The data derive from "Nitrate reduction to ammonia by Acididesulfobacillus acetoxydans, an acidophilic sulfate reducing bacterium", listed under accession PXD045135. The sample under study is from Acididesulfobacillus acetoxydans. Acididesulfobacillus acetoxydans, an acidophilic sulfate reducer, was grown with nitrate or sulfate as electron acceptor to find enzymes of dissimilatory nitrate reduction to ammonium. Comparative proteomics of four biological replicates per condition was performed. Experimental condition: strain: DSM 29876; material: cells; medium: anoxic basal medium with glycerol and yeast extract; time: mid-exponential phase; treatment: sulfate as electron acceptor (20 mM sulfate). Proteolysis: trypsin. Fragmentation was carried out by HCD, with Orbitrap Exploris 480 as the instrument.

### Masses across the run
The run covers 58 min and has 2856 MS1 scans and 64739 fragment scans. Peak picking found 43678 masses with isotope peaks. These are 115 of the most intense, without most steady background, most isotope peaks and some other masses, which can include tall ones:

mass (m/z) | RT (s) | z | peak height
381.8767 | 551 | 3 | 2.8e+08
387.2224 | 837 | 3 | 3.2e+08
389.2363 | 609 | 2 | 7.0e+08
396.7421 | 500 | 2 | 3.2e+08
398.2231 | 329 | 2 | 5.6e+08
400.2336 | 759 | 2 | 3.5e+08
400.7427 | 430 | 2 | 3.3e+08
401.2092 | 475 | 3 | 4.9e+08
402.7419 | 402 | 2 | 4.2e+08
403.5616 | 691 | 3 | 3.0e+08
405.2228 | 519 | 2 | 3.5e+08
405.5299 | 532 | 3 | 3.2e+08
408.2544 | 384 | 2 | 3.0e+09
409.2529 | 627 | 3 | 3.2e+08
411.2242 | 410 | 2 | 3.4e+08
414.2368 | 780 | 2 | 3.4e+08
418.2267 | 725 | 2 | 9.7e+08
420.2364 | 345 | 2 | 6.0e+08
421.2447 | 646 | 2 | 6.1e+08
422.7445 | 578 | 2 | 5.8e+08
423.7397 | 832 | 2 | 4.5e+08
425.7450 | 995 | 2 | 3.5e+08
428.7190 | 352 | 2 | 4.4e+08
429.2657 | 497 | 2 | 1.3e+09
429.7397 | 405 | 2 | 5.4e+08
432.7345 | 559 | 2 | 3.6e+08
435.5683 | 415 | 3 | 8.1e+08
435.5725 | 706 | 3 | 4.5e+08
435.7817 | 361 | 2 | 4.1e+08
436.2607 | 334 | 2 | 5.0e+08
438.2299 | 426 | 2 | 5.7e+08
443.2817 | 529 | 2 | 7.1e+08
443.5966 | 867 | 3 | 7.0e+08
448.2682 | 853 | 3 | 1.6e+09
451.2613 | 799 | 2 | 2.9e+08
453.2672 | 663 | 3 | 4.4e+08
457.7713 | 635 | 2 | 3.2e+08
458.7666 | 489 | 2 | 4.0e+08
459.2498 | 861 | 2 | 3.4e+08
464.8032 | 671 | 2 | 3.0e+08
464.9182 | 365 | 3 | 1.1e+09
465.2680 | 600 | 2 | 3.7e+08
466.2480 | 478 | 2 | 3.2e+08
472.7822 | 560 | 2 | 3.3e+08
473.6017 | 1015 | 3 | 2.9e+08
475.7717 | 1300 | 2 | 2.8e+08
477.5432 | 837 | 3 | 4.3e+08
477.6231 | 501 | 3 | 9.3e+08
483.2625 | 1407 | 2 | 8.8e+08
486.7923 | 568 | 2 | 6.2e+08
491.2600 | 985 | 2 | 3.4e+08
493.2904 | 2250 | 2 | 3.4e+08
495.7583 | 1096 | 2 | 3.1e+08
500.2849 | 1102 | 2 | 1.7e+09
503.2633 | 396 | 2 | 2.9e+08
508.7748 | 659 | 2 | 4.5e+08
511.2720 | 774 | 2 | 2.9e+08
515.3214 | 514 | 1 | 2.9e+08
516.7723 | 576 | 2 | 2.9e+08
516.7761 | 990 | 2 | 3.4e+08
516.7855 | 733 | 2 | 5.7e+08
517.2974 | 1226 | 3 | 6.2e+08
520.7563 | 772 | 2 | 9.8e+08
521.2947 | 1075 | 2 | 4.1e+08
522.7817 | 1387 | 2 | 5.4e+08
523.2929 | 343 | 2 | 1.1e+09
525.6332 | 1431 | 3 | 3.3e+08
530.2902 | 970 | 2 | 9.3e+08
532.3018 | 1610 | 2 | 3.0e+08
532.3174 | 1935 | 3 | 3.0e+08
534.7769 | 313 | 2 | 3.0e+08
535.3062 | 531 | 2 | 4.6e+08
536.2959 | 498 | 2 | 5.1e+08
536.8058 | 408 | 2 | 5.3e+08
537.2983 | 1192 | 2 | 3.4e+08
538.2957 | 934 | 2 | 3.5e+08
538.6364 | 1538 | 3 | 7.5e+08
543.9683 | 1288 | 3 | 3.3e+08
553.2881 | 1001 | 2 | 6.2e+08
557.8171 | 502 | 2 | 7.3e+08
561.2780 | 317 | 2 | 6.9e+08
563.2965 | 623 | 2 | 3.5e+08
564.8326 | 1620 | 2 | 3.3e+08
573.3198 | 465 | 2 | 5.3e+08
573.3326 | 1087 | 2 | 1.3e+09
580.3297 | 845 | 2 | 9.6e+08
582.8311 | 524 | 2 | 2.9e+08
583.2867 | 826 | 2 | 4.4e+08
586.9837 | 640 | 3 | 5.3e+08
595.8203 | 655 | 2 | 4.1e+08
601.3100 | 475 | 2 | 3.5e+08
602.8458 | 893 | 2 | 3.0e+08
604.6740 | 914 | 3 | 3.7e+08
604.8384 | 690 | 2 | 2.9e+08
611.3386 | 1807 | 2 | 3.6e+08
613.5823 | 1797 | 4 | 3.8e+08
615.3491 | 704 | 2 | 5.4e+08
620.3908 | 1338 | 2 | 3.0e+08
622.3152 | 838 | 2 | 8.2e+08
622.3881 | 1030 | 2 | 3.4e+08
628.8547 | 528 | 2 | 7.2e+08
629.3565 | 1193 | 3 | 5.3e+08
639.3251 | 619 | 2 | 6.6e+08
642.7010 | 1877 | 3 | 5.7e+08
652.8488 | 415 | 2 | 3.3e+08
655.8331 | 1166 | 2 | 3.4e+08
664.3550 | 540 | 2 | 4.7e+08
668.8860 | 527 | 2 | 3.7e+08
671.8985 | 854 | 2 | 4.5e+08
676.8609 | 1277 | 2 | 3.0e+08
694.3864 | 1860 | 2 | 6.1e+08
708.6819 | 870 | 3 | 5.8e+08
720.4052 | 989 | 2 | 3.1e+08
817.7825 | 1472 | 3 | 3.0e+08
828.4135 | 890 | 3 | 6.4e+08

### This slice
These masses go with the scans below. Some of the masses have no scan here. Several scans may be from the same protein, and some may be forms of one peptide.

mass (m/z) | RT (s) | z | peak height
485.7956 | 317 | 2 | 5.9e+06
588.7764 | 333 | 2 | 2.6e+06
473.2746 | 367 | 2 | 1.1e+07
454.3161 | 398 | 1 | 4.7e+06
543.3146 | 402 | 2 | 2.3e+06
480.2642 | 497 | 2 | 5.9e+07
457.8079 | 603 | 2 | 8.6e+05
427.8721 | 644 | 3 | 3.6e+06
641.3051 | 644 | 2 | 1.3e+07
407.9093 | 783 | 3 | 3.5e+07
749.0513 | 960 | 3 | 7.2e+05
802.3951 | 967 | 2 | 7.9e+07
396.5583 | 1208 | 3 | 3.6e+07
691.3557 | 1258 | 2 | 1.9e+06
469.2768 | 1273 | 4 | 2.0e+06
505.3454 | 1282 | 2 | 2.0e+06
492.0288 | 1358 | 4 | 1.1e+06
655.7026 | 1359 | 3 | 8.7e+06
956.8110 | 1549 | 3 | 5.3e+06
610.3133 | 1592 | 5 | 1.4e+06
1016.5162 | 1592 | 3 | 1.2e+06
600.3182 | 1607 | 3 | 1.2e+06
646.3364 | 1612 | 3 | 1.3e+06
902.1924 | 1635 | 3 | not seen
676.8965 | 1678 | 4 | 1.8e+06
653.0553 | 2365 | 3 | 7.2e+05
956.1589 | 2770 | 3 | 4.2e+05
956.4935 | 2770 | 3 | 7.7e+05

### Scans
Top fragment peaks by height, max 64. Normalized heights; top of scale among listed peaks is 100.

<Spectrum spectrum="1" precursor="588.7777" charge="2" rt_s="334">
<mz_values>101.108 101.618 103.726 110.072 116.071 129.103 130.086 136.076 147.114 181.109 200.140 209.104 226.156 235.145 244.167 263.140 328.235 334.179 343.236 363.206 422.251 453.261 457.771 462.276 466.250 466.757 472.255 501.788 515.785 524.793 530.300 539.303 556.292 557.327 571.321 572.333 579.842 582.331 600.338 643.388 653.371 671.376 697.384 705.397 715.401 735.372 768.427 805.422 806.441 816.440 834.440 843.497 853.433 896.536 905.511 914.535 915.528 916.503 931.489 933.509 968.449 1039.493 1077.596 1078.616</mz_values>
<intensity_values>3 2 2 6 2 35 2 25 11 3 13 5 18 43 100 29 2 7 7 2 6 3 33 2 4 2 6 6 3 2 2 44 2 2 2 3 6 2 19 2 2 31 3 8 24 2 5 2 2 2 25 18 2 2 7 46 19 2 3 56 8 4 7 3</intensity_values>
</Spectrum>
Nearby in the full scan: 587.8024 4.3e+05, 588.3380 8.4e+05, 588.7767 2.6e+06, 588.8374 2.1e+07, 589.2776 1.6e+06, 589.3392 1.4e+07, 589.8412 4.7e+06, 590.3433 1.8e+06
Leading candidate: HADAGYTSAQR
How sure: 0.60
Runners-up: none of these (prob. 0.40)
Source protein: Urocanate hydratase (DEACI_0868, A0A8S0XAP9), if the peptide is right
Identified fragments: {"110.072": "imm. H", "136.076": "imm. Y", "181.109": "a2+", "209.104": "b2+", "968.449": "y9+", "1039.493": "y10+"}
Further peaks fit a co-eluting peptide: VYAKKDEVPK/2 at m/z 588.84, with y1+ 147.114, y2+ 244.167, b2+ 263.140, b3+ 334.179, y3+ 343.236, b6+ 705.397, y6+ 715.401, b7+ 834.440, y7+ 843.497, y8+ 914.535, b8+ 933.509, y9+ 1077.596

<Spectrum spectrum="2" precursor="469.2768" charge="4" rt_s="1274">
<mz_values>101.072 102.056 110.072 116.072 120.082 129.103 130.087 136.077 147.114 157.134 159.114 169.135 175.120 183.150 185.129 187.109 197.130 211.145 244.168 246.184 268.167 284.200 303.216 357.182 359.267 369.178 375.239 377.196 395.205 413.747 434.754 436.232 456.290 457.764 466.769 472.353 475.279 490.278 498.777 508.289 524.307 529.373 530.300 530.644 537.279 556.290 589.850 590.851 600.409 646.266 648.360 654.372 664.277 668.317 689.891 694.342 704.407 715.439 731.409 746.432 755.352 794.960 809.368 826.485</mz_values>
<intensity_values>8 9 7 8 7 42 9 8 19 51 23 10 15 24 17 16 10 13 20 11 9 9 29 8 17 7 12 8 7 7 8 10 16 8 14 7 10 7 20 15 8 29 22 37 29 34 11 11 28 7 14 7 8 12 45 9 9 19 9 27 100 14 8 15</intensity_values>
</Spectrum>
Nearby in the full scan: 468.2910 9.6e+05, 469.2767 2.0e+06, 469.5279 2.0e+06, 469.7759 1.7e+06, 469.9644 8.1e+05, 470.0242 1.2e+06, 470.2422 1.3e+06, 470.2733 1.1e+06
Leading candidate: VSVPLAELRPVPEDKPK
How sure: 0.99
Source protein: Endonuclease MutS2 (mutS2, A0A8S0XAJ9)
Identified fragments: {"102.056": "imm. E", "129.103": "y1-H2O+", "130.087": "y1-NH3+", "147.114": "y1+", "159.114": "a2+", "187.109": "b2+", "244.168": "y2+", "268.167": "b3-H2O+", "524.307": "y9-H2O++", "589.850": "y10++", "654.372": "y11++", "689.891": "y12++", "746.432": "y13++", "794.960": "y14++"}
Further peaks fit a co-eluting peptide: EKHIPVVEQTDAGLLVK/4 at m/z 469.77, with y2+ 246.184, y3+ 359.267, b3+ 395.205, y4+ 472.353, b4+ 508.289, y5+ 529.373, y6+ 600.409, b6+ 704.407, y7+ 715.439

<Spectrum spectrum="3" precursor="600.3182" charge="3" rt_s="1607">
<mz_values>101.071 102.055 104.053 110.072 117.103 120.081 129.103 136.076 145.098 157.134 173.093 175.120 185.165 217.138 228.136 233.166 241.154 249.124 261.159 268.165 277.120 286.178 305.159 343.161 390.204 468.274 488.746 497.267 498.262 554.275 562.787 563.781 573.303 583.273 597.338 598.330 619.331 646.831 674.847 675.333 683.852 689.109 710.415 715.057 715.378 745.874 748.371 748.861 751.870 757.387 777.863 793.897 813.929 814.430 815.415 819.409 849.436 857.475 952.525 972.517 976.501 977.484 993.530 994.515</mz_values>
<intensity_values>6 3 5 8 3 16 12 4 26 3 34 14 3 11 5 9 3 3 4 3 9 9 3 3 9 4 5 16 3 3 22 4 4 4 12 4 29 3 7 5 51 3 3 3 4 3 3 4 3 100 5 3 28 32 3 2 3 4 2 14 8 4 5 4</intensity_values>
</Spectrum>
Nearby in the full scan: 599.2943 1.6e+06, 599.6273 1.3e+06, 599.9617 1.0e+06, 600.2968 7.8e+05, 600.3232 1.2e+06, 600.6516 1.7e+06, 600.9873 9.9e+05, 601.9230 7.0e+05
Leading candidate: TAIFEIMPIGEEHRR
How sure: 0.99
Source protein: Type II secretion system protein E (DEACI_1506, A0A8S0VX44)
Identified fragments: {"102.055": "imm. E", "104.053": "imm. M", "110.072": "imm. H", "120.081": "imm. F", "145.098": "a2+", "173.093": "b2+", "175.120": "y1+", "233.166": "int IF-CO", "249.124": "int FE-CO", "261.159": "int IF", "268.165": "b3-H2O+", "277.120": "int FE", "286.178": "b3+", "390.204": "int IFE", "497.267": "y8++", "554.275": "y9-NH3++", "562.787": "y9++", "619.331": "y10++", "674.847": "y11-H2O++", "675.333": "y11-NH3++", "683.852": "y11++", "757.387": "y12++", "813.929": "y13++", "814.430": "y13++ M+1", "976.501": "y8-NH3+", "993.530": "y8+"}

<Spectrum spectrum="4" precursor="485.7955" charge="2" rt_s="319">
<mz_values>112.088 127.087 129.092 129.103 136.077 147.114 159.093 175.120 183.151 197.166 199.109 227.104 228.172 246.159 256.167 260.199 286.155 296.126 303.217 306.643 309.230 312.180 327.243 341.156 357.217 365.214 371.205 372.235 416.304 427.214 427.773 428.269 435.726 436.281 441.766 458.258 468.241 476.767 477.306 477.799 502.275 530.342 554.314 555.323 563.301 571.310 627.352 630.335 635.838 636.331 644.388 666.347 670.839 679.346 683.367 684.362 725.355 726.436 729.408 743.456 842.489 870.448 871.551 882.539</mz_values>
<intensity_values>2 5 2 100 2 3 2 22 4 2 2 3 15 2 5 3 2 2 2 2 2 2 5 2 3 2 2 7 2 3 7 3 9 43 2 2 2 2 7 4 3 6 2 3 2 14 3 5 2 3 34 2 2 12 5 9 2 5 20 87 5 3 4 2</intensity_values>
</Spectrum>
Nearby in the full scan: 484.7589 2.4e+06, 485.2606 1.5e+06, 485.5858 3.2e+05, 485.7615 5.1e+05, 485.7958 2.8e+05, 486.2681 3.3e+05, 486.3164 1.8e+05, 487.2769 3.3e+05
Leading candidate: KIVQAQQR
How sure: 0.90
Source protein: 4Fe-4S ferredoxin-type, iron-sulphur binding domain protein (DEACI_2849, A0A8S0XC87)
Identified fragments: {"112.088": "imm. R-NH3", "175.120": "y1+", "286.155": "y2-NH3+", "502.275": "y4+", "630.335": "y5+", "729.408": "y6+", "842.489": "y7+"}
Further peaks fit a co-eluting peptide: VKVNNIKR/2 at m/z 485.81, with b2+ 228.172, y2+ 303.217, b3+ 327.243, y4+ 530.342, y5+ 644.388, y6+ 743.456, y7+ 871.551

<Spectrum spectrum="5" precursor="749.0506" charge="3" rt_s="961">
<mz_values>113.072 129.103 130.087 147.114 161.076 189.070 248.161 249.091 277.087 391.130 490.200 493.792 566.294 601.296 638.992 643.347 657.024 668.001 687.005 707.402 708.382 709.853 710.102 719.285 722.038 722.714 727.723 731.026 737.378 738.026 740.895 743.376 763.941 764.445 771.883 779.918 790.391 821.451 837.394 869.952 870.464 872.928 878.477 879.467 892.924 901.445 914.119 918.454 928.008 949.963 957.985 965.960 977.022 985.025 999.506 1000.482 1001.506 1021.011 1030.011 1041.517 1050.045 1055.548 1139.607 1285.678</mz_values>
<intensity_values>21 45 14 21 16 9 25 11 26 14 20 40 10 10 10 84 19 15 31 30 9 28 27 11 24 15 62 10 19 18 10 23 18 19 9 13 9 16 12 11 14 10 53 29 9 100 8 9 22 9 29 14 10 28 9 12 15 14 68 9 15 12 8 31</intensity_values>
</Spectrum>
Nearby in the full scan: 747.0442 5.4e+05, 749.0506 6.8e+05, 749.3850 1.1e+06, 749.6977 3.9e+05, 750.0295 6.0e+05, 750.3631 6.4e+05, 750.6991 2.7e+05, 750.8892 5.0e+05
Leading candidate: M[+15.9949]ENVNDLKPSDIGRAGGQVTK
How sure: 0.99
Source protein: 4Fe-4S ferredoxin-type, iron-sulphur binding domain protein (DEACI_2849, A0A8S0XC87)
Identified fragments: {"129.103": "y1-H2O+", "130.087": "y1-NH3+", "147.114": "y1+", "248.161": "y2+", "249.091": "a2+", "277.087": "b2+", "391.130": "b3+", "490.200": "b4+", "493.792": "y10++", "643.347": "y13++", "657.024": "y19+++", "707.402": "y14++", "743.376": "p-NH3+++", "763.941": "y15++", "764.445": "y15++ M+1", "821.451": "y16++", "869.952": "y17-NH3++", "878.477": "y17++", "928.008": "y18++", "949.963": "b18++", "985.025": "y19++", "999.506": "b19++", "1041.517": "b20-NH3++", "1285.678": "y13+"}

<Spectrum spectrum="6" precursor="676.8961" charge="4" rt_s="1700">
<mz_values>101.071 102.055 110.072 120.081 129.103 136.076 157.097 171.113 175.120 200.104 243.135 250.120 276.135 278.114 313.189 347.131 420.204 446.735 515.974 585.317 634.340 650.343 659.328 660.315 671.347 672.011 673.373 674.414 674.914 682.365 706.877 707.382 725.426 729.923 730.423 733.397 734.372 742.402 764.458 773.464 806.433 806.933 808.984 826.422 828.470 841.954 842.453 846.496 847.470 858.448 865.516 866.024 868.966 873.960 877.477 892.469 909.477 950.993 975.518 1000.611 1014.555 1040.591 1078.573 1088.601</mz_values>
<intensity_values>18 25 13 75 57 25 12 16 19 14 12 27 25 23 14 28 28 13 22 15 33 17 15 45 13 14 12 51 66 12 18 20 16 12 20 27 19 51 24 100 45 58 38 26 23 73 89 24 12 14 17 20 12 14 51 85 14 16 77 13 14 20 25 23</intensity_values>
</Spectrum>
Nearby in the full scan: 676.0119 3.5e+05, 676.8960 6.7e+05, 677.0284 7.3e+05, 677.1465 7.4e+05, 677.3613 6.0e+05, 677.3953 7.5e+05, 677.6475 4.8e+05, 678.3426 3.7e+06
Leading candidate: KIFSQELEIAPTPLHNKGTVLQLK
How sure: 0.90
Source protein: 4Fe-4S ferredoxin-type, iron-sulphur binding domain protein (DEACI_2849, A0A8S0XC87)
Identified fragments: {"101.071": "imm. Q", "102.055": "imm. E", "110.072": "imm. H", "120.081": "imm. F", "129.103": "y1-H2O+", "515.974": "y14+++", "674.414": "y12++", "674.914": "y12++ M+1", "733.397": "b6+", "764.458": "y14-H2O++", "773.464": "y14++", "808.984": "y15++", "828.470": "b7-H2O+", "865.516": "y16++", "866.024": "y16++ M+1", "975.518": "b8+", "1000.611": "y9+", "1088.601": "b9+"}

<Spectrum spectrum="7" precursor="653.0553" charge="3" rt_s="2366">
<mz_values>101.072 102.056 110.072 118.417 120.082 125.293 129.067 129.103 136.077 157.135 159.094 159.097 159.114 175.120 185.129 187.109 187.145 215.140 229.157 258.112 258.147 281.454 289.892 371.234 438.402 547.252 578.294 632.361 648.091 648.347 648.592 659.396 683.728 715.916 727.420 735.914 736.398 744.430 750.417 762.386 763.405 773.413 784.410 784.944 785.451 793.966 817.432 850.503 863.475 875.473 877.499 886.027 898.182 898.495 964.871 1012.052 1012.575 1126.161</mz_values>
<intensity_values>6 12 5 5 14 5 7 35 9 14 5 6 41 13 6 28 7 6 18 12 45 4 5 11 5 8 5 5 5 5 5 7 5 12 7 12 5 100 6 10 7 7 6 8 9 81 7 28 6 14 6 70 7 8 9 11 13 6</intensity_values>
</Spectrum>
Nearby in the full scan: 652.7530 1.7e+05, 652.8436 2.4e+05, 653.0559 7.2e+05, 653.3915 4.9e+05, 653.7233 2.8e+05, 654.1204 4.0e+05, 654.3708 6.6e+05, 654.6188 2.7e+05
Leading candidate: SVALVGNAAQVFRDLLKR
How sure: 0.90
Source protein: Urocanate hydratase (DEACI_0868, A0A8S0XAP9)
Identified fragments: {"101.072": "imm. Q", "120.082": "imm. F", "157.135": "int AL-CO", "159.114": "a2+", "175.120": "y1+", "185.129": "int AL", "187.109": "b2+", "258.147": "b3+", "371.234": "b4+", "715.916": "y12++", "735.914": "y13-NH3++", "744.430": "y13++", "785.451": "y14-NH3++", "793.966": "y14++", "850.503": "y15++", "886.027": "y16++"}

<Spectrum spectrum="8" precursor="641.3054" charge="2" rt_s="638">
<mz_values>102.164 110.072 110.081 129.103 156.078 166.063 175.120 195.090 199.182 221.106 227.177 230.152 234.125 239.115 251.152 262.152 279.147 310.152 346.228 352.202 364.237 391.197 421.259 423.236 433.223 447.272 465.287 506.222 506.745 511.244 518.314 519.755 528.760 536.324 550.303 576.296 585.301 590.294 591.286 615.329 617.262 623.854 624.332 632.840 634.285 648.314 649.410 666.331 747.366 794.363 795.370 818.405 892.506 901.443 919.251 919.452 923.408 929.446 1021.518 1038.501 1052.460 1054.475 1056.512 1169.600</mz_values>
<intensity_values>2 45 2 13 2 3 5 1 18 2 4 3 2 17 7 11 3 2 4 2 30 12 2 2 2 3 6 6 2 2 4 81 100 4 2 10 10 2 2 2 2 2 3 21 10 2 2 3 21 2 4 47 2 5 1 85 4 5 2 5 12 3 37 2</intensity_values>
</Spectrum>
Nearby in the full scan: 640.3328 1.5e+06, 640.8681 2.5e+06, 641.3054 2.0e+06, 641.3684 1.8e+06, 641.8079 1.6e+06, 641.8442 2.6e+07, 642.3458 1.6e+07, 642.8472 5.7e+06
Leading candidate: TKEEEDEFVR
How sure: 0.85
Runners-up: KTEEEDEFVR (prob. 0.05)
Source protein: 4Fe-4S ferredoxin-type, iron-sulphur binding domain protein (DEACI_2849, A0A8S0XC87)
Identified fragments under the best match: {"175.120": "y1+", "230.152": "b2+", "421.259": "y3+", "550.303": "y4+", "794.363": "y6+", "923.408": "y7+", "1052.460": "y8+"}
Further peaks fit a co-eluting peptide: IIHTALQDESR/2 at m/z 641.84, with b2+ 227.177, y2+ 262.152, b3+ 364.237, y3+ 391.197, b4+ 465.287, y4+ 506.222, b5+ 536.324, y5+ 634.285, b6+ 649.410, y6+ 747.366, y7+ 818.405, y8+ 919.452, y9+ 1056.512, y10+ 1169.600

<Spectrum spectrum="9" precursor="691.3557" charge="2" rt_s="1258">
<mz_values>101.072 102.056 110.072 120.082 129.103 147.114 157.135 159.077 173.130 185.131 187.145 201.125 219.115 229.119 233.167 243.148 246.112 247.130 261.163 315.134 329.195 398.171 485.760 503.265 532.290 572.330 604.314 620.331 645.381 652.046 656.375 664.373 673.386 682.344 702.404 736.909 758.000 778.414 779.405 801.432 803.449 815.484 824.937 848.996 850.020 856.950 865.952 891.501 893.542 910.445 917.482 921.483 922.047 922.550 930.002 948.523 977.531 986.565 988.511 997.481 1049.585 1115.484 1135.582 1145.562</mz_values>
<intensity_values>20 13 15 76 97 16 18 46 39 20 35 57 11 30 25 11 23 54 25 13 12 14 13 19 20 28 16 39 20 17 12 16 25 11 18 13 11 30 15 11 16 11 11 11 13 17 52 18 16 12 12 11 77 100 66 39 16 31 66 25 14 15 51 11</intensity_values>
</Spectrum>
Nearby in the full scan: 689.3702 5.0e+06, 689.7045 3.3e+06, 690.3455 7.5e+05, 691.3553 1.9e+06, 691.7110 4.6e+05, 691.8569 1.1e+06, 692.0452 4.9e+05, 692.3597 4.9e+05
Leading candidate: TGSSTGINKAAFLD
How sure: 0.99
Source protein: 4Fe-4S ferredoxin-type, iron-sulphur binding domain protein (DEACI_2849, A0A8S0XC87)
Identified fragments: {"120.082": "imm. F", "159.077": "b2+", "229.119": "y2-H2O+", "246.112": "b3+", "247.130": "y2+", "315.134": "b4-H2O+", "485.760": "b11-H2O++", "664.373": "y6+", "682.344": "p-H2O++", "778.414": "y7+", "891.501": "y8+", "917.482": "b10+", "948.523": "y9+", "988.511": "b11+", "1049.585": "y10+", "1135.582": "b12+"}

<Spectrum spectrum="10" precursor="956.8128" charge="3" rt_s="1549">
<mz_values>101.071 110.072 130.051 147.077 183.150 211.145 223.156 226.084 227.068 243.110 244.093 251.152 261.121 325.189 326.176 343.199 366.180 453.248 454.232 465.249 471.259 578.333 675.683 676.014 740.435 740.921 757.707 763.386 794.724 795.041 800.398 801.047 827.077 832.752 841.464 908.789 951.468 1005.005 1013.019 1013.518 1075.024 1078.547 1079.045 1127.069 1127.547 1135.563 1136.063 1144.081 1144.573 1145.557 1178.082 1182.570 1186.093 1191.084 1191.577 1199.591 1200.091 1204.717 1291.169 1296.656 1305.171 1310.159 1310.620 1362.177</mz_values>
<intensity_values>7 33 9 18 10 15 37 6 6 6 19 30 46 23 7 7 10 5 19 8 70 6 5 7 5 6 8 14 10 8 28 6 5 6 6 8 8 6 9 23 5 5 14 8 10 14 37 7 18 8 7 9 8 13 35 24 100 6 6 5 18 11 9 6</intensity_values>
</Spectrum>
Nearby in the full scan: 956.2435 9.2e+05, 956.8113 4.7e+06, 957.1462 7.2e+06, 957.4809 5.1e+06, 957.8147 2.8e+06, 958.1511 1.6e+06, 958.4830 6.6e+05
Leading candidate: HIDVLNNRLKYISDNNDMNQPLNQ
How sure: 0.99
Source protein: Ferritin-related protein (DEACI_2402, A0A8S0WP70)
Identified fragments: {"101.071": "imm. Q", "110.072": "imm. H", "130.051": "y1-NH3+", "147.077": "y1+", "183.150": "int PL-CO", "211.145": "int PL", "223.156": "a2+", "243.110": "y2-H2O+", "244.093": "y2-NH3+", "251.152": "b2+", "261.121": "y2+", "325.189": "int PLN", "366.180": "b3+", "453.248": "y4-H2O+", "454.232": "y4-NH3+", "465.249": "b4+", "471.259": "y4+", "578.333": "b5+", "740.435": "b12++", "841.464": "b14++", "1013.019": "b17++", "1078.547": "b18++", "1135.563": "b19++", "1136.063": "b19++ M+1", "1191.084": "b20-NH3++", "1191.577": "b20-NH3++ M+1", "1199.591": "b20++"}

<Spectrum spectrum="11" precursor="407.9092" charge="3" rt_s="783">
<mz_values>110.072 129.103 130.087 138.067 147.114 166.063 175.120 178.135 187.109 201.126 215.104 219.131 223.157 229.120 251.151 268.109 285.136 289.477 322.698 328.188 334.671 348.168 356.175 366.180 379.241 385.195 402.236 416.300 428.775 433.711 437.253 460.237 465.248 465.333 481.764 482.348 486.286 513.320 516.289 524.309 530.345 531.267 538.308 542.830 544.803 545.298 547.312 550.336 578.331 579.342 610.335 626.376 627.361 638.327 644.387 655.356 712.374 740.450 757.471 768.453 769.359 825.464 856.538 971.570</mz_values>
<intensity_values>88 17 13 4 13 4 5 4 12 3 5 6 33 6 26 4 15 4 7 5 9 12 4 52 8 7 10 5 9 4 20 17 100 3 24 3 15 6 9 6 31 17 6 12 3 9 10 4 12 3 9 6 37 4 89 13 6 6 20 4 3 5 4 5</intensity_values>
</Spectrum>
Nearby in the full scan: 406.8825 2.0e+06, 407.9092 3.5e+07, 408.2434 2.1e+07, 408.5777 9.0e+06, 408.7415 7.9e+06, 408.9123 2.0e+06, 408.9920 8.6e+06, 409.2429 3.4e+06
Against scan 10, the neutral mass is about 1646.71 Da lighter. The peaks in common include that scan's b2+, b3+, b4+ and b5+.
Leading candidate: HIDVLNNRLK
How sure: 0.99
Source protein: Ferritin-related protein (DEACI_2402, A0A8S0WP70)
Identified fragments: {"110.072": "imm. H", "129.103": "y1-H2O+", "130.087": "y1-NH3+", "147.114": "y1+", "187.109": "int DV-CO", "201.126": "int ID-CO", "215.104": "int DV", "223.157": "a2+", "229.120": "int ID", "251.151": "b2+", "322.698": "y5++", "328.188": "int IDV", "348.168": "b3-H2O+", "366.180": "b3+", "379.241": "y6++", "385.195": "int NNR", "402.236": "p-NH3+++", "416.300": "y3+", "428.775": "y7++", "437.253": "a4+", "465.248": "b4+", "481.764": "b8++", "486.286": "y8++", "513.320": "y4-NH3+", "530.345": "y4+", "538.308": "b9++", "542.830": "y9++", "550.336": "a5+", "578.331": "b5+", "627.361": "y5-NH3+", "644.387": "y5+", "740.450": "y6-NH3+", "757.471": "y6+", "856.538": "y7+", "971.570": "y8+"}

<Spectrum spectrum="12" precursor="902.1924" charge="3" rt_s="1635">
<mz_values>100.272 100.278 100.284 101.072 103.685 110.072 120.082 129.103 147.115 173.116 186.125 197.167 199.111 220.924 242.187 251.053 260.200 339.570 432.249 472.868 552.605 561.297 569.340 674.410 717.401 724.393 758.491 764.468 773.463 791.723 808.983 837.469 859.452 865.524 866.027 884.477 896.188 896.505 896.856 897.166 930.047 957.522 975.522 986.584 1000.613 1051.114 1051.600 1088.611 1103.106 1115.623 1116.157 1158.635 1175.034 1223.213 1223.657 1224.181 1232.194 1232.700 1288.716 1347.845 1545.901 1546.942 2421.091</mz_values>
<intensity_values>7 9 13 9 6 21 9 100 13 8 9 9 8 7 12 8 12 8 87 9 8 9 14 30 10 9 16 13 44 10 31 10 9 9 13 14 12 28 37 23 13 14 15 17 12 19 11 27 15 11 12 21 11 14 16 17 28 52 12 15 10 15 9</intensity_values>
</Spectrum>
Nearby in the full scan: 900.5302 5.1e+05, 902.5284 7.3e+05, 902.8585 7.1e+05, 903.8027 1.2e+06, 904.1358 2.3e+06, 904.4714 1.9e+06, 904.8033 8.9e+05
Same neutral mass as scan 6, in a different charge state. Recurring here: scan 6's b8+, b9+, y9+, y12++, y14++, y15++ and y16++.
Leading candidate: KIFSQELEIAPTPLHNKGTVLQLK
How sure: 0.99
Source protein: 4Fe-4S ferredoxin-type, iron-sulphur binding domain protein (DEACI_2849, A0A8S0XC87)
Identified fragments: {"101.072": "imm. Q", "110.072": "imm. H", "120.082": "imm. F", "129.103": "y1-H2O+", "147.115": "y1+", "186.125": "b3-H2O++", "199.111": "int PT", "242.187": "b2+", "260.200": "y2+", "569.340": "y10++", "674.410": "y12++", "758.491": "y7+", "764.468": "y14-H2O++", "773.463": "y14++", "808.983": "y15++", "865.524": "y16++", "866.027": "y16++ M+1", "896.188": "p-H2O+++", "896.505": "p-NH3+++", "930.047": "y17++", "957.522": "b8-H2O+", "975.522": "b8+", "986.584": "y18++", "1000.613": "y9+", "1051.114": "y19++", "1088.611": "b9+", "1158.635": "y21++", "1223.657": "y22-NH3++", "1232.194": "y22++", "1232.700": "y22++ M+1", "1288.716": "y23++", "1545.901": "y14+"}

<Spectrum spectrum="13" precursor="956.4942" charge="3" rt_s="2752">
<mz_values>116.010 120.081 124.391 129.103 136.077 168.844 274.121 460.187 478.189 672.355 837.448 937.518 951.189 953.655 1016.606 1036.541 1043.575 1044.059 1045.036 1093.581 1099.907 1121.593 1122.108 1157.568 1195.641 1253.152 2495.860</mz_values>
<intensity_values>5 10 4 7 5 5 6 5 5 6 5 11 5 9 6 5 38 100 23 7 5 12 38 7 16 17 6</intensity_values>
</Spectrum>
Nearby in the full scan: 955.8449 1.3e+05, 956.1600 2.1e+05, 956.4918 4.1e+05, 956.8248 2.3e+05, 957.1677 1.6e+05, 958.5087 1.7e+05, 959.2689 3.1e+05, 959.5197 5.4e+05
Leading candidate: GSFADFGVPDLSLAFPN[+0.9840]DGRLVESLSR
How sure: 0.50
Runners-up: none of these (prob. 0.50)
Source protein: Catalytic LigB subunit of aromatic ring-opening dioxygenase (DEACI_1292, A0A8S0W7D9), if the peptide is right
Identified fragments: {"120.081": "imm. F", "274.121": "b3-H2O+", "460.187": "b5-H2O+", "478.189": "b5+", "672.355": "y12++", "1016.606": "y9+", "1044.059": "y19++", "1093.581": "y20++", "1122.108": "y21++", "1195.641": "y22++", "1253.152": "y23++"}

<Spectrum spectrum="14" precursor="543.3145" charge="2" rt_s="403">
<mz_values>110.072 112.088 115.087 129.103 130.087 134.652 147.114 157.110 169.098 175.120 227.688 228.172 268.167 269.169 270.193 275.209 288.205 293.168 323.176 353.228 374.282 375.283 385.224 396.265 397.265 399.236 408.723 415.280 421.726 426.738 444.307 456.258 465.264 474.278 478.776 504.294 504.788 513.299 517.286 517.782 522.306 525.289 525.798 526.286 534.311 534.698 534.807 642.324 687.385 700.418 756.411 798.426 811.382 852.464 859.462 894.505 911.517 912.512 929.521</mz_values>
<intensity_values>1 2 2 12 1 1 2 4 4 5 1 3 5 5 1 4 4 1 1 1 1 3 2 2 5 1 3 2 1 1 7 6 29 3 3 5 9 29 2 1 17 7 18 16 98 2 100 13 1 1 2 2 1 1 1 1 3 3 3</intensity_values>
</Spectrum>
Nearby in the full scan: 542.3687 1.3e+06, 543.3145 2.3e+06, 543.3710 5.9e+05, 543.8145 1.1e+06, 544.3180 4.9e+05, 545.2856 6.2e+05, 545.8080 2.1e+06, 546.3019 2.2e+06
Leading candidate: RLEQDRLR
How sure: 0.99
Source protein: Endonuclease MutS2 (mutS2, A0A8S0XAJ9)
Identified fragments: {"112.088": "imm. R-NH3", "157.110": "y1-H2O+", "175.120": "y1+", "270.193": "b2+", "288.205": "y2+", "385.224": "int DRL", "399.236": "b3+", "408.723": "y6++", "444.307": "y3+", "456.258": "b7++", "465.264": "y7++", "534.311": "p-H2O++", "534.807": "p-NH3++", "642.324": "b5+", "687.385": "y5+", "798.426": "b6+", "911.517": "b7+", "929.521": "y7+"}

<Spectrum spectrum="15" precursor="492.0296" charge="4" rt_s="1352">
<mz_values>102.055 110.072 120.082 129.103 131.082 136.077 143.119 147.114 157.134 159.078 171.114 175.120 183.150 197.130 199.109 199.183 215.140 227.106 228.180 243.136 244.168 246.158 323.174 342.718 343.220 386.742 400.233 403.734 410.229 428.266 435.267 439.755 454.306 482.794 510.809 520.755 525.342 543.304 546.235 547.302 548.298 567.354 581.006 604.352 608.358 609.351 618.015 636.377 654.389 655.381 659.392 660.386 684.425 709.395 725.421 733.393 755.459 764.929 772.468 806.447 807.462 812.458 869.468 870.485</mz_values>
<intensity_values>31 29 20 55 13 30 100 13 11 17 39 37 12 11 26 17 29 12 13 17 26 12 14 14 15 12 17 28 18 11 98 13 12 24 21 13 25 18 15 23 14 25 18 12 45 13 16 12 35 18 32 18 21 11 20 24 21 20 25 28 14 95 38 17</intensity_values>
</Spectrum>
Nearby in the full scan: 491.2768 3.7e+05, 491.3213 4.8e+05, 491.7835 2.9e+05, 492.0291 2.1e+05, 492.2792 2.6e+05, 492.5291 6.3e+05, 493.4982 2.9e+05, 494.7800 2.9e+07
Compared with scan 12, the neutral mass is about 739.47 Da lighter. Recurring here: that scan's y1+. Shifted by that mass, divided by the ion's charge: that scan's y14+ to 806.447 (y7+ here), y14++ to 403.734 (y7++ here).
Leading candidate: KIFSQELEIAPTPLHNK
How sure: 0.90
Source protein: 4Fe-4S ferredoxin-type, iron-sulphur binding domain protein (DEACI_2849, A0A8S0XC87)
Identified fragments: {"102.055": "imm. E", "110.072": "imm. H", "120.082": "imm. F", "129.103": "y1-H2O+", "131.082": "y2++", "147.114": "y1+", "403.734": "y7++", "604.352": "b5+", "608.358": "y5+", "709.395": "y6+", "733.393": "b6+", "806.447": "y7+"}

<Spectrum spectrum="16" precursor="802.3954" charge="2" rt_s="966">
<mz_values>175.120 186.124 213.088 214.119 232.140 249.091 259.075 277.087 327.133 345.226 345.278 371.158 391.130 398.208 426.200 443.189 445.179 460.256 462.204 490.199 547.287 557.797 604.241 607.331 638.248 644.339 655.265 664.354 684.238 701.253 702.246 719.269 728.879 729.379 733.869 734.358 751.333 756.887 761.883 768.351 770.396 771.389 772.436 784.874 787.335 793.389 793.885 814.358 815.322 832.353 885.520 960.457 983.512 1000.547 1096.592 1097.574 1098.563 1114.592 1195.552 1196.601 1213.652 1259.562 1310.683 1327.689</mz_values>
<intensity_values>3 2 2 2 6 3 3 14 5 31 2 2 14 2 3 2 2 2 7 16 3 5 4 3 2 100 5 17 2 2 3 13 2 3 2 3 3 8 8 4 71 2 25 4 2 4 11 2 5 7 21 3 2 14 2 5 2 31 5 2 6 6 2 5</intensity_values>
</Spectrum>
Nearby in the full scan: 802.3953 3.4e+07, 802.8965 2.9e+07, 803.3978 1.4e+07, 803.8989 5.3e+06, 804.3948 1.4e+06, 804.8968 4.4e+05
Compared with scan 5, the neutral mass is about 641.35 Da lighter. The peaks in common include that scan's b2+, b3+ and b4+. Shifted by that mass, divided by the ion's charge: that scan's y13+ to 644.339 (y6+ here), y17++ to 557.797 (y10++ here), y18++ to 607.331 (y11++ here), y19++ to 664.354 (y12++ here).
Leading candidate: M[+15.9949]ENVNDLKPSDIGR
How sure: 0.99
Source protein: 4Fe-4S ferredoxin-type, iron-sulphur binding domain protein (DEACI_2849, A0A8S0XC87)
Identified fragments: {"175.120": "y1+", "186.124": "int NV-CO", "213.088": "b2-CH4SO+", "214.119": "int NV", "232.140": "y2+", "249.091": "a2+", "259.075": "b2-H2O+", "277.087": "b2+", "327.133": "b3-CH4SO+", "345.226": "y3+", "391.130": "b3+", "426.200": "b4-CH4SO+", "443.189": "int NVND", "460.256": "y4+", "462.204": "a4+", "490.199": "b4+", "547.287": "y5+", "557.797": "y10++", "604.241": "b5+", "607.331": "y11++", "644.339": "y6+", "664.354": "y12++", "701.253": "b6-H2O+", "702.246": "b6-NH3+", "719.269": "b6+", "728.879": "y13++", "729.379": "y13++ M+1", "768.351": "b7-CH4SO+", "770.396": "p-CH4SO++", "772.436": "y7+", "793.389": "p-H2O++", "793.885": "p-NH3++", "815.322": "b7-NH3+", "832.353": "b7+", "885.520": "y8+", "960.457": "b8+", "983.512": "y9-NH3+", "1000.547": "y9+", "1097.574": "y10-NH3+", "1114.592": "y10+", "1213.652": "y11+", "1259.562": "b11+", "1310.683": "y12-NH3+", "1327.689": "y12+"}

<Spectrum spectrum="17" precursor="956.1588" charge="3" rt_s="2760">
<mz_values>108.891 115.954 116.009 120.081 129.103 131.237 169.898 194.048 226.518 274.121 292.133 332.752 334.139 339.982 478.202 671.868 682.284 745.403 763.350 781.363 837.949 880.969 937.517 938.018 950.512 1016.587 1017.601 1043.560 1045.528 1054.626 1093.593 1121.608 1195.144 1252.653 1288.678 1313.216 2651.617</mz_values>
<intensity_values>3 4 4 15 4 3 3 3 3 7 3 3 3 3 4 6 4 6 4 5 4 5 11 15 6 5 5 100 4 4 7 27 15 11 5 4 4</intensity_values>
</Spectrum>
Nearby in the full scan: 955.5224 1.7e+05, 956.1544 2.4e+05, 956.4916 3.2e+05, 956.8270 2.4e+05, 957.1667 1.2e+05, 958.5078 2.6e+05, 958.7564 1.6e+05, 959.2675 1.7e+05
Leading candidate: GSFADFGVPDLSLAFPNDGRLVESLSR
How sure: 0.90
Source protein: Catalytic LigB subunit of aromatic ring-opening dioxygenase (DEACI_1292, A0A8S0W7D9)
Identified fragments: {"120.081": "imm. F", "274.121": "b3-H2O+", "292.133": "b3+", "478.202": "b5+", "671.868": "y12++", "682.284": "b7+", "745.403": "y13++", "763.350": "b8-H2O+", "781.363": "b8+", "880.969": "y16++", "937.517": "y17++", "938.018": "y17++ M+1", "1016.587": "y9+", "1043.560": "y19++", "1121.608": "y21++", "1195.144": "y22++", "1252.653": "y23++"}

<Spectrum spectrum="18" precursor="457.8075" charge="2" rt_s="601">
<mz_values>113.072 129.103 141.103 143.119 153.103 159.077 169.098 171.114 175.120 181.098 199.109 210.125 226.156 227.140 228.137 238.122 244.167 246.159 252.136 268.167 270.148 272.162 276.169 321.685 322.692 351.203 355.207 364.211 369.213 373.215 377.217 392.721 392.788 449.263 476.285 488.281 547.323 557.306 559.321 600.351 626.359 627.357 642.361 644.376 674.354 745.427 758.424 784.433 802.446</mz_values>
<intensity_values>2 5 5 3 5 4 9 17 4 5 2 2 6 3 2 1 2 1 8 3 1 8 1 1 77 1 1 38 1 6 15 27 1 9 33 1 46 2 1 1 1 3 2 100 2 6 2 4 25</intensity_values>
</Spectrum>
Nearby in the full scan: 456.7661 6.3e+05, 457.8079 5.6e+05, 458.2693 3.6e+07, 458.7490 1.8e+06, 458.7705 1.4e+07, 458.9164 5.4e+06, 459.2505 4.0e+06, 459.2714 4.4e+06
Leading candidate: unidentified
Several fragments fit a peptide of similar m/z: LGTPAVTTR/2 at m/z 458.27, with b2+ 171.114, y1+ 175.120, b3+ 272.162, y2+ 276.169, b4+ 369.213, y3+ 377.217, y4+ 476.285, y5+ 547.323, y6+ 644.376, y8+ 802.446

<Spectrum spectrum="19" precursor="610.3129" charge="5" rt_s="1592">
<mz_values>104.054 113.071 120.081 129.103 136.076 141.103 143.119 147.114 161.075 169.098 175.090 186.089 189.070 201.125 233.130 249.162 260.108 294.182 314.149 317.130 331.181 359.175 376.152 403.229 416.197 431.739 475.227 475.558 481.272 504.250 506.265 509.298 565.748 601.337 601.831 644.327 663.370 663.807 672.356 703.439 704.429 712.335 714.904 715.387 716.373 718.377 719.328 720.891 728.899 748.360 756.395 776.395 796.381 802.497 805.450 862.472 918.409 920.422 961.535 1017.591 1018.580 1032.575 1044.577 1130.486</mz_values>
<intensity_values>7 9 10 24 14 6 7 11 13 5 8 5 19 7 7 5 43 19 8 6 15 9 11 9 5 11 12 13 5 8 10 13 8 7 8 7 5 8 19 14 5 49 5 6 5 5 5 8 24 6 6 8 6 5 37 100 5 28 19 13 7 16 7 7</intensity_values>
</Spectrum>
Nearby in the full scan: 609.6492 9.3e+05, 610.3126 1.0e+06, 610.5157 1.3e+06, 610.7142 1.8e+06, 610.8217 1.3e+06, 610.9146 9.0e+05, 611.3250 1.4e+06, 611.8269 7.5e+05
Leading candidate: AGGQVTKLDKVMDLPAPYDKPGMEPDFK
How sure: 0.90
Source protein: 4Fe-4S ferredoxin-type, iron-sulphur binding domain protein (DEACI_2849, A0A8S0XC87)
Identified fragments: {"104.054": "imm. M", "120.081": "imm. F", "129.103": "y1-H2O+", "136.076": "imm. Y", "147.114": "y1+", "186.089": "b3+", "294.182": "y2+", "314.149": "b4+", "376.152": "int PYD", "475.227": "y12+++", "475.558": "y12+++ M+1", "504.250": "int PYDK", "506.265": "y4+", "663.807": "y11++", "672.356": "b13++", "712.335": "y12++", "728.899": "b14++", "796.381": "y14++", "920.422": "y8+"}

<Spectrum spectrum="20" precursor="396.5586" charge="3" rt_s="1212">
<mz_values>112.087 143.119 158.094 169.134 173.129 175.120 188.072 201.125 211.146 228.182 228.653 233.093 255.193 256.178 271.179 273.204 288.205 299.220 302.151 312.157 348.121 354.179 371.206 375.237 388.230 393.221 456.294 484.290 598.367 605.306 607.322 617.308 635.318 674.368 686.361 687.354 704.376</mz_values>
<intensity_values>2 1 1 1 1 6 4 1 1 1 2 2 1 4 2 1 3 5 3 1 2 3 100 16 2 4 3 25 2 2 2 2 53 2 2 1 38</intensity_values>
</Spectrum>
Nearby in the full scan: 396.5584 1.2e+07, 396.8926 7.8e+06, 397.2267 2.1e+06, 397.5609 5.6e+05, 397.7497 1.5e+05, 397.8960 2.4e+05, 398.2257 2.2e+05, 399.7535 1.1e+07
Leading candidate: unassigned

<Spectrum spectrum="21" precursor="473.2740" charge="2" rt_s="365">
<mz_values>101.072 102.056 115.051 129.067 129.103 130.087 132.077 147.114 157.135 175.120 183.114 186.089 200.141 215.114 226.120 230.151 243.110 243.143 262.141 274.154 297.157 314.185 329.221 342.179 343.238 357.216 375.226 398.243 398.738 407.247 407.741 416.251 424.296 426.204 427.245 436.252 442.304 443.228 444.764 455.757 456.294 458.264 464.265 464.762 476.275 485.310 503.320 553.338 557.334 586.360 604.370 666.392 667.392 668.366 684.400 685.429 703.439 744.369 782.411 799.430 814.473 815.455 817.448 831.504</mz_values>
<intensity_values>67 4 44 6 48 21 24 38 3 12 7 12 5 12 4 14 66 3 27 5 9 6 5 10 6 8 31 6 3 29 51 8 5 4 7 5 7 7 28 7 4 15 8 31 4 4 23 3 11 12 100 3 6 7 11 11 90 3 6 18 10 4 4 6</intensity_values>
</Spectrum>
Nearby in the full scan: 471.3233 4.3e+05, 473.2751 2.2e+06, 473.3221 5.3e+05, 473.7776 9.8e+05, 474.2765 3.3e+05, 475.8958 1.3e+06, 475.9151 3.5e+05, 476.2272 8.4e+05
Leading candidate: GGQVTKLDK
How sure: 0.99
Source protein: 4Fe-4S ferredoxin-type, iron-sulphur binding domain protein (DEACI_2849, A0A8S0XC87)
Identified fragments: {"101.072": "imm. Q", "115.051": "b2+", "129.103": "y1-H2O+", "130.087": "y1-NH3+", "147.114": "y1+", "186.089": "int GQ", "215.114": "a3+", "230.151": "int TK", "243.110": "b3+", "262.141": "y2+", "314.185": "a4+", "329.221": "int VTK", "342.179": "b4+", "343.238": "int TKL", "357.216": "y3-H2O+", "375.226": "y3+", "407.247": "y7-H2O++", "407.741": "y7-NH3++", "416.251": "y7++", "426.204": "b5-NH3+", "436.252": "y8-NH3++", "442.304": "int VTKL", "443.228": "b5+", "444.764": "y8++", "458.264": "int TKLD", "464.265": "p-H2O++", "464.762": "p-NH3++", "485.310": "y4-H2O+", "503.320": "y4+", "586.360": "y5-H2O+", "604.370": "y5+", "666.392": "b7-H2O+", "685.429": "y6-H2O+", "703.439": "y6+", "782.411": "b8-NH3+", "799.430": "b8+", "814.473": "y7-NH3+", "831.504": "y7+"}

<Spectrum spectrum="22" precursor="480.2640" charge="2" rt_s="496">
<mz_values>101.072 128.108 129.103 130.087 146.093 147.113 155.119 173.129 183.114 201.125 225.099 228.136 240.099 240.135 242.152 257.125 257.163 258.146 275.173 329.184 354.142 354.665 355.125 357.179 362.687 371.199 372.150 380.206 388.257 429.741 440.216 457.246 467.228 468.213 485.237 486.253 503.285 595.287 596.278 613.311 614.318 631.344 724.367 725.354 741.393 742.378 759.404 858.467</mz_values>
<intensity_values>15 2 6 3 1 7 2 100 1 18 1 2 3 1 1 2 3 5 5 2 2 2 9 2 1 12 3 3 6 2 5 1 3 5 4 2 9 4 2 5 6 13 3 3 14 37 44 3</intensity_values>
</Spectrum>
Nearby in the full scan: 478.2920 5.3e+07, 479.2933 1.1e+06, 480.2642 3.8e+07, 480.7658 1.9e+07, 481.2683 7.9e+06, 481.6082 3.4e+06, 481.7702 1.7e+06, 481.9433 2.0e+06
Leading candidate: TVQQDLQK
How sure: 0.99
Source protein: Ferritin-related protein (DEACI_2402, A0A8S0WP70)
Identified fragments: {"101.072": "imm. Q", "129.103": "y1-H2O+", "130.087": "y1-NH3+", "147.113": "y1+", "173.129": "a2+", "183.114": "b2-H2O+", "201.125": "b2+", "228.136": "int VQ", "242.152": "int LQ", "257.125": "int QQ", "257.163": "y2-H2O+", "258.146": "y2-NH3+", "275.173": "y2+", "329.184": "b3+", "357.179": "int QDL", "371.199": "y6-H2O++", "380.206": "y6++", "388.257": "y3+", "429.741": "y7++", "440.216": "b4-NH3+", "457.246": "b4+", "485.237": "int QQDL", "503.285": "y4+", "614.318": "y5-NH3+", "631.344": "y5+", "741.393": "y6-H2O+", "742.378": "y6-NH3+", "759.404": "y6+", "858.467": "y7+"}

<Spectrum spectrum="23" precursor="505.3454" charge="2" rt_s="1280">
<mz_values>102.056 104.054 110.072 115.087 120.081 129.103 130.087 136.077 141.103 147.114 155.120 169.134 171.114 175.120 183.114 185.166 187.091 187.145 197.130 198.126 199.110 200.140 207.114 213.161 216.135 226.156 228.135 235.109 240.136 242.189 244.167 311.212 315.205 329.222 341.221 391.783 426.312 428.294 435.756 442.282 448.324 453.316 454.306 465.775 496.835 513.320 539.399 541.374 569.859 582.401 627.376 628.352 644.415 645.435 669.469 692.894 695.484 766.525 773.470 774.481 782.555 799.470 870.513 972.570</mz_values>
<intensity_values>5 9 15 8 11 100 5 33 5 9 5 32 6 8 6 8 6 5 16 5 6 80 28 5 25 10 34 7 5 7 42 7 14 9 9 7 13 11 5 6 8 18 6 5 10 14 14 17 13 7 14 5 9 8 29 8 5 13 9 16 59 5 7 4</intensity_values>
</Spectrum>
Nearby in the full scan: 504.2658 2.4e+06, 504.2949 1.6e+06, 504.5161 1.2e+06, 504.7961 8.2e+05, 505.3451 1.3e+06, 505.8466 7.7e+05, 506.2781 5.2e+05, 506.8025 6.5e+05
Leading candidate: NILKIIAPK
How sure: 0.99
Source protein: 4Fe-4S ferredoxin-type, iron-sulphur binding domain protein (DEACI_2849, A0A8S0XC87)
Identified fragments: {"129.103": "y1-H2O+", "130.087": "y1-NH3+", "147.114": "y1+", "200.140": "a2+", "226.156": "b4-H2O++", "228.135": "b2+", "244.167": "y2+", "315.205": "y3+", "341.221": "b3+", "391.783": "y7++", "426.312": "int KIIA", "428.294": "y4+", "448.324": "y8++", "496.835": "p-NH3++", "541.374": "y5+", "582.401": "b5+", "669.469": "y6+", "695.484": "b6+", "766.525": "b7+", "782.555": "y7+"}

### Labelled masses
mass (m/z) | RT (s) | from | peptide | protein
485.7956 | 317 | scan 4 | KIVQAQQR | 4Fe-4S ferredoxin-type, iron-sulphur binding domain protein (A0A8S0XC87)
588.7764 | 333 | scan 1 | HADAGYTSAQR (uncertain) | Urocanate hydratase (A0A8S0XAP9), if the peptide is right
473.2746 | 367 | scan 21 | GGQVTKLDK | 4Fe-4S ferredoxin-type, iron-sulphur binding domain protein (A0A8S0XC87)
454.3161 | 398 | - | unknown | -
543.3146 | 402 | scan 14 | RLEQDRLR | mutS2
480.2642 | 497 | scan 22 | TVQQDLQK | Ferritin-related protein (A0A8S0WP70)
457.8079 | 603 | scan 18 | unknown | -
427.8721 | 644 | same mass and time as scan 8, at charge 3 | TKEEEDEFVR | 4Fe-4S ferredoxin-type, iron-sulphur binding domain protein (A0A8S0XC87)
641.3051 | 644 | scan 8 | TKEEEDEFVR | 4Fe-4S ferredoxin-type, iron-sulphur binding domain protein (A0A8S0XC87)
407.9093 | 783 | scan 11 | HIDVLNNRLK | Ferritin-related protein (A0A8S0WP70)
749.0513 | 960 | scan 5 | M[+15.9949]ENVNDLKPSDIGRAGGQVTK | 4Fe-4S ferredoxin-type, iron-sulphur binding domain protein (A0A8S0XC87)
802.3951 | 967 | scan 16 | M[+15.9949]ENVNDLKPSDIGR | 4Fe-4S ferredoxin-type, iron-sulphur binding domain protein (A0A8S0XC87)
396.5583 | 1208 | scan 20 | unknown | -
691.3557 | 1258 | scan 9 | TGSSTGINKAAFLD | 4Fe-4S ferredoxin-type, iron-sulphur binding domain protein (A0A8S0XC87)
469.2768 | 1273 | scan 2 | VSVPLAELRPVPEDKPK | mutS2
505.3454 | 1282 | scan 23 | NILKIIAPK | 4Fe-4S ferredoxin-type, iron-sulphur binding domain protein (A0A8S0XC87)
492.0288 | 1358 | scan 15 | KIFSQELEIAPTPLHNK | 4Fe-4S ferredoxin-type, iron-sulphur binding domain protein (A0A8S0XC87)
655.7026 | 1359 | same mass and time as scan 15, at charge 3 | KIFSQELEIAPTPLHNK | 4Fe-4S ferredoxin-type, iron-sulphur binding domain protein (A0A8S0XC87)
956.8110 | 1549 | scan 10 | HIDVLNNRLKYISDNNDMNQPLNQ | Ferritin-related protein (A0A8S0WP70)
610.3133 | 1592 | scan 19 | AGGQVTKLDKVMDLPAPYDKPGMEPDFK | 4Fe-4S ferredoxin-type, iron-sulphur binding domain protein (A0A8S0XC87)
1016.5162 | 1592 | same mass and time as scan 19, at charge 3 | AGGQVTKLDKVMDLPAPYDKPGMEPDFK | 4Fe-4S ferredoxin-type, iron-sulphur binding domain protein (A0A8S0XC87)
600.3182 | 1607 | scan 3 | TAIFEIMPIGEEHRR | Type II secretion system protein E (A0A8S0VX44)
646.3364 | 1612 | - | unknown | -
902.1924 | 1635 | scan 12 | KIFSQELEIAPTPLHNKGTVLQLK | 4Fe-4S ferredoxin-type, iron-sulphur binding domain protein (A0A8S0XC87)
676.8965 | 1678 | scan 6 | KIFSQELEIAPTPLHNKGTVLQLK | 4Fe-4S ferredoxin-type, iron-sulphur binding domain protein (A0A8S0XC87)
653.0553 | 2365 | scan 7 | SVALVGNAAQVFRDLLKR | Urocanate hydratase (A0A8S0XAP9)
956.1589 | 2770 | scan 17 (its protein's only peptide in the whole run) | GSFADFGVPDLSLAFPNDGRLVESLSR | Catalytic LigB subunit of aromatic ring-opening dioxygenase (A0A8S0W7D9) (rests on one peptide)
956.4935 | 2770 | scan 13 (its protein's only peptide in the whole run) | GSFADFGVPDLSLAFPN[+0.9840]DGRLVESLSR (uncertain) | Catalytic LigB subunit of aromatic ring-opening dioxygenase (A0A8S0W7D9), if the peptide is right (rests on one peptide)

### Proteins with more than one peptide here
- Scans 2 and 14: 2 peptides of Endonuclease MutS2 (mutS2, A0A8S0XAJ9). These scans cover residues 551-558 and 675-691 of its 789 residues.
- Scans 4, 5, 6, 8, 9, 12, 15, 16, 19, 21 and 23: 10 peptides of 4Fe-4S ferredoxin-type, iron-sulphur binding domain protein (DEACI_2849, A0A8S0XC87). These scans cover residues 1-42, 70-79, 203-240, 323-330 and 415-423 of its 535 residues.
- Scans 10, 11 and 22: 3 peptides of Ferritin-related protein (DEACI_2402, A0A8S0WP70). These scans cover residues 2-9 and 47-70 of its 70 residues.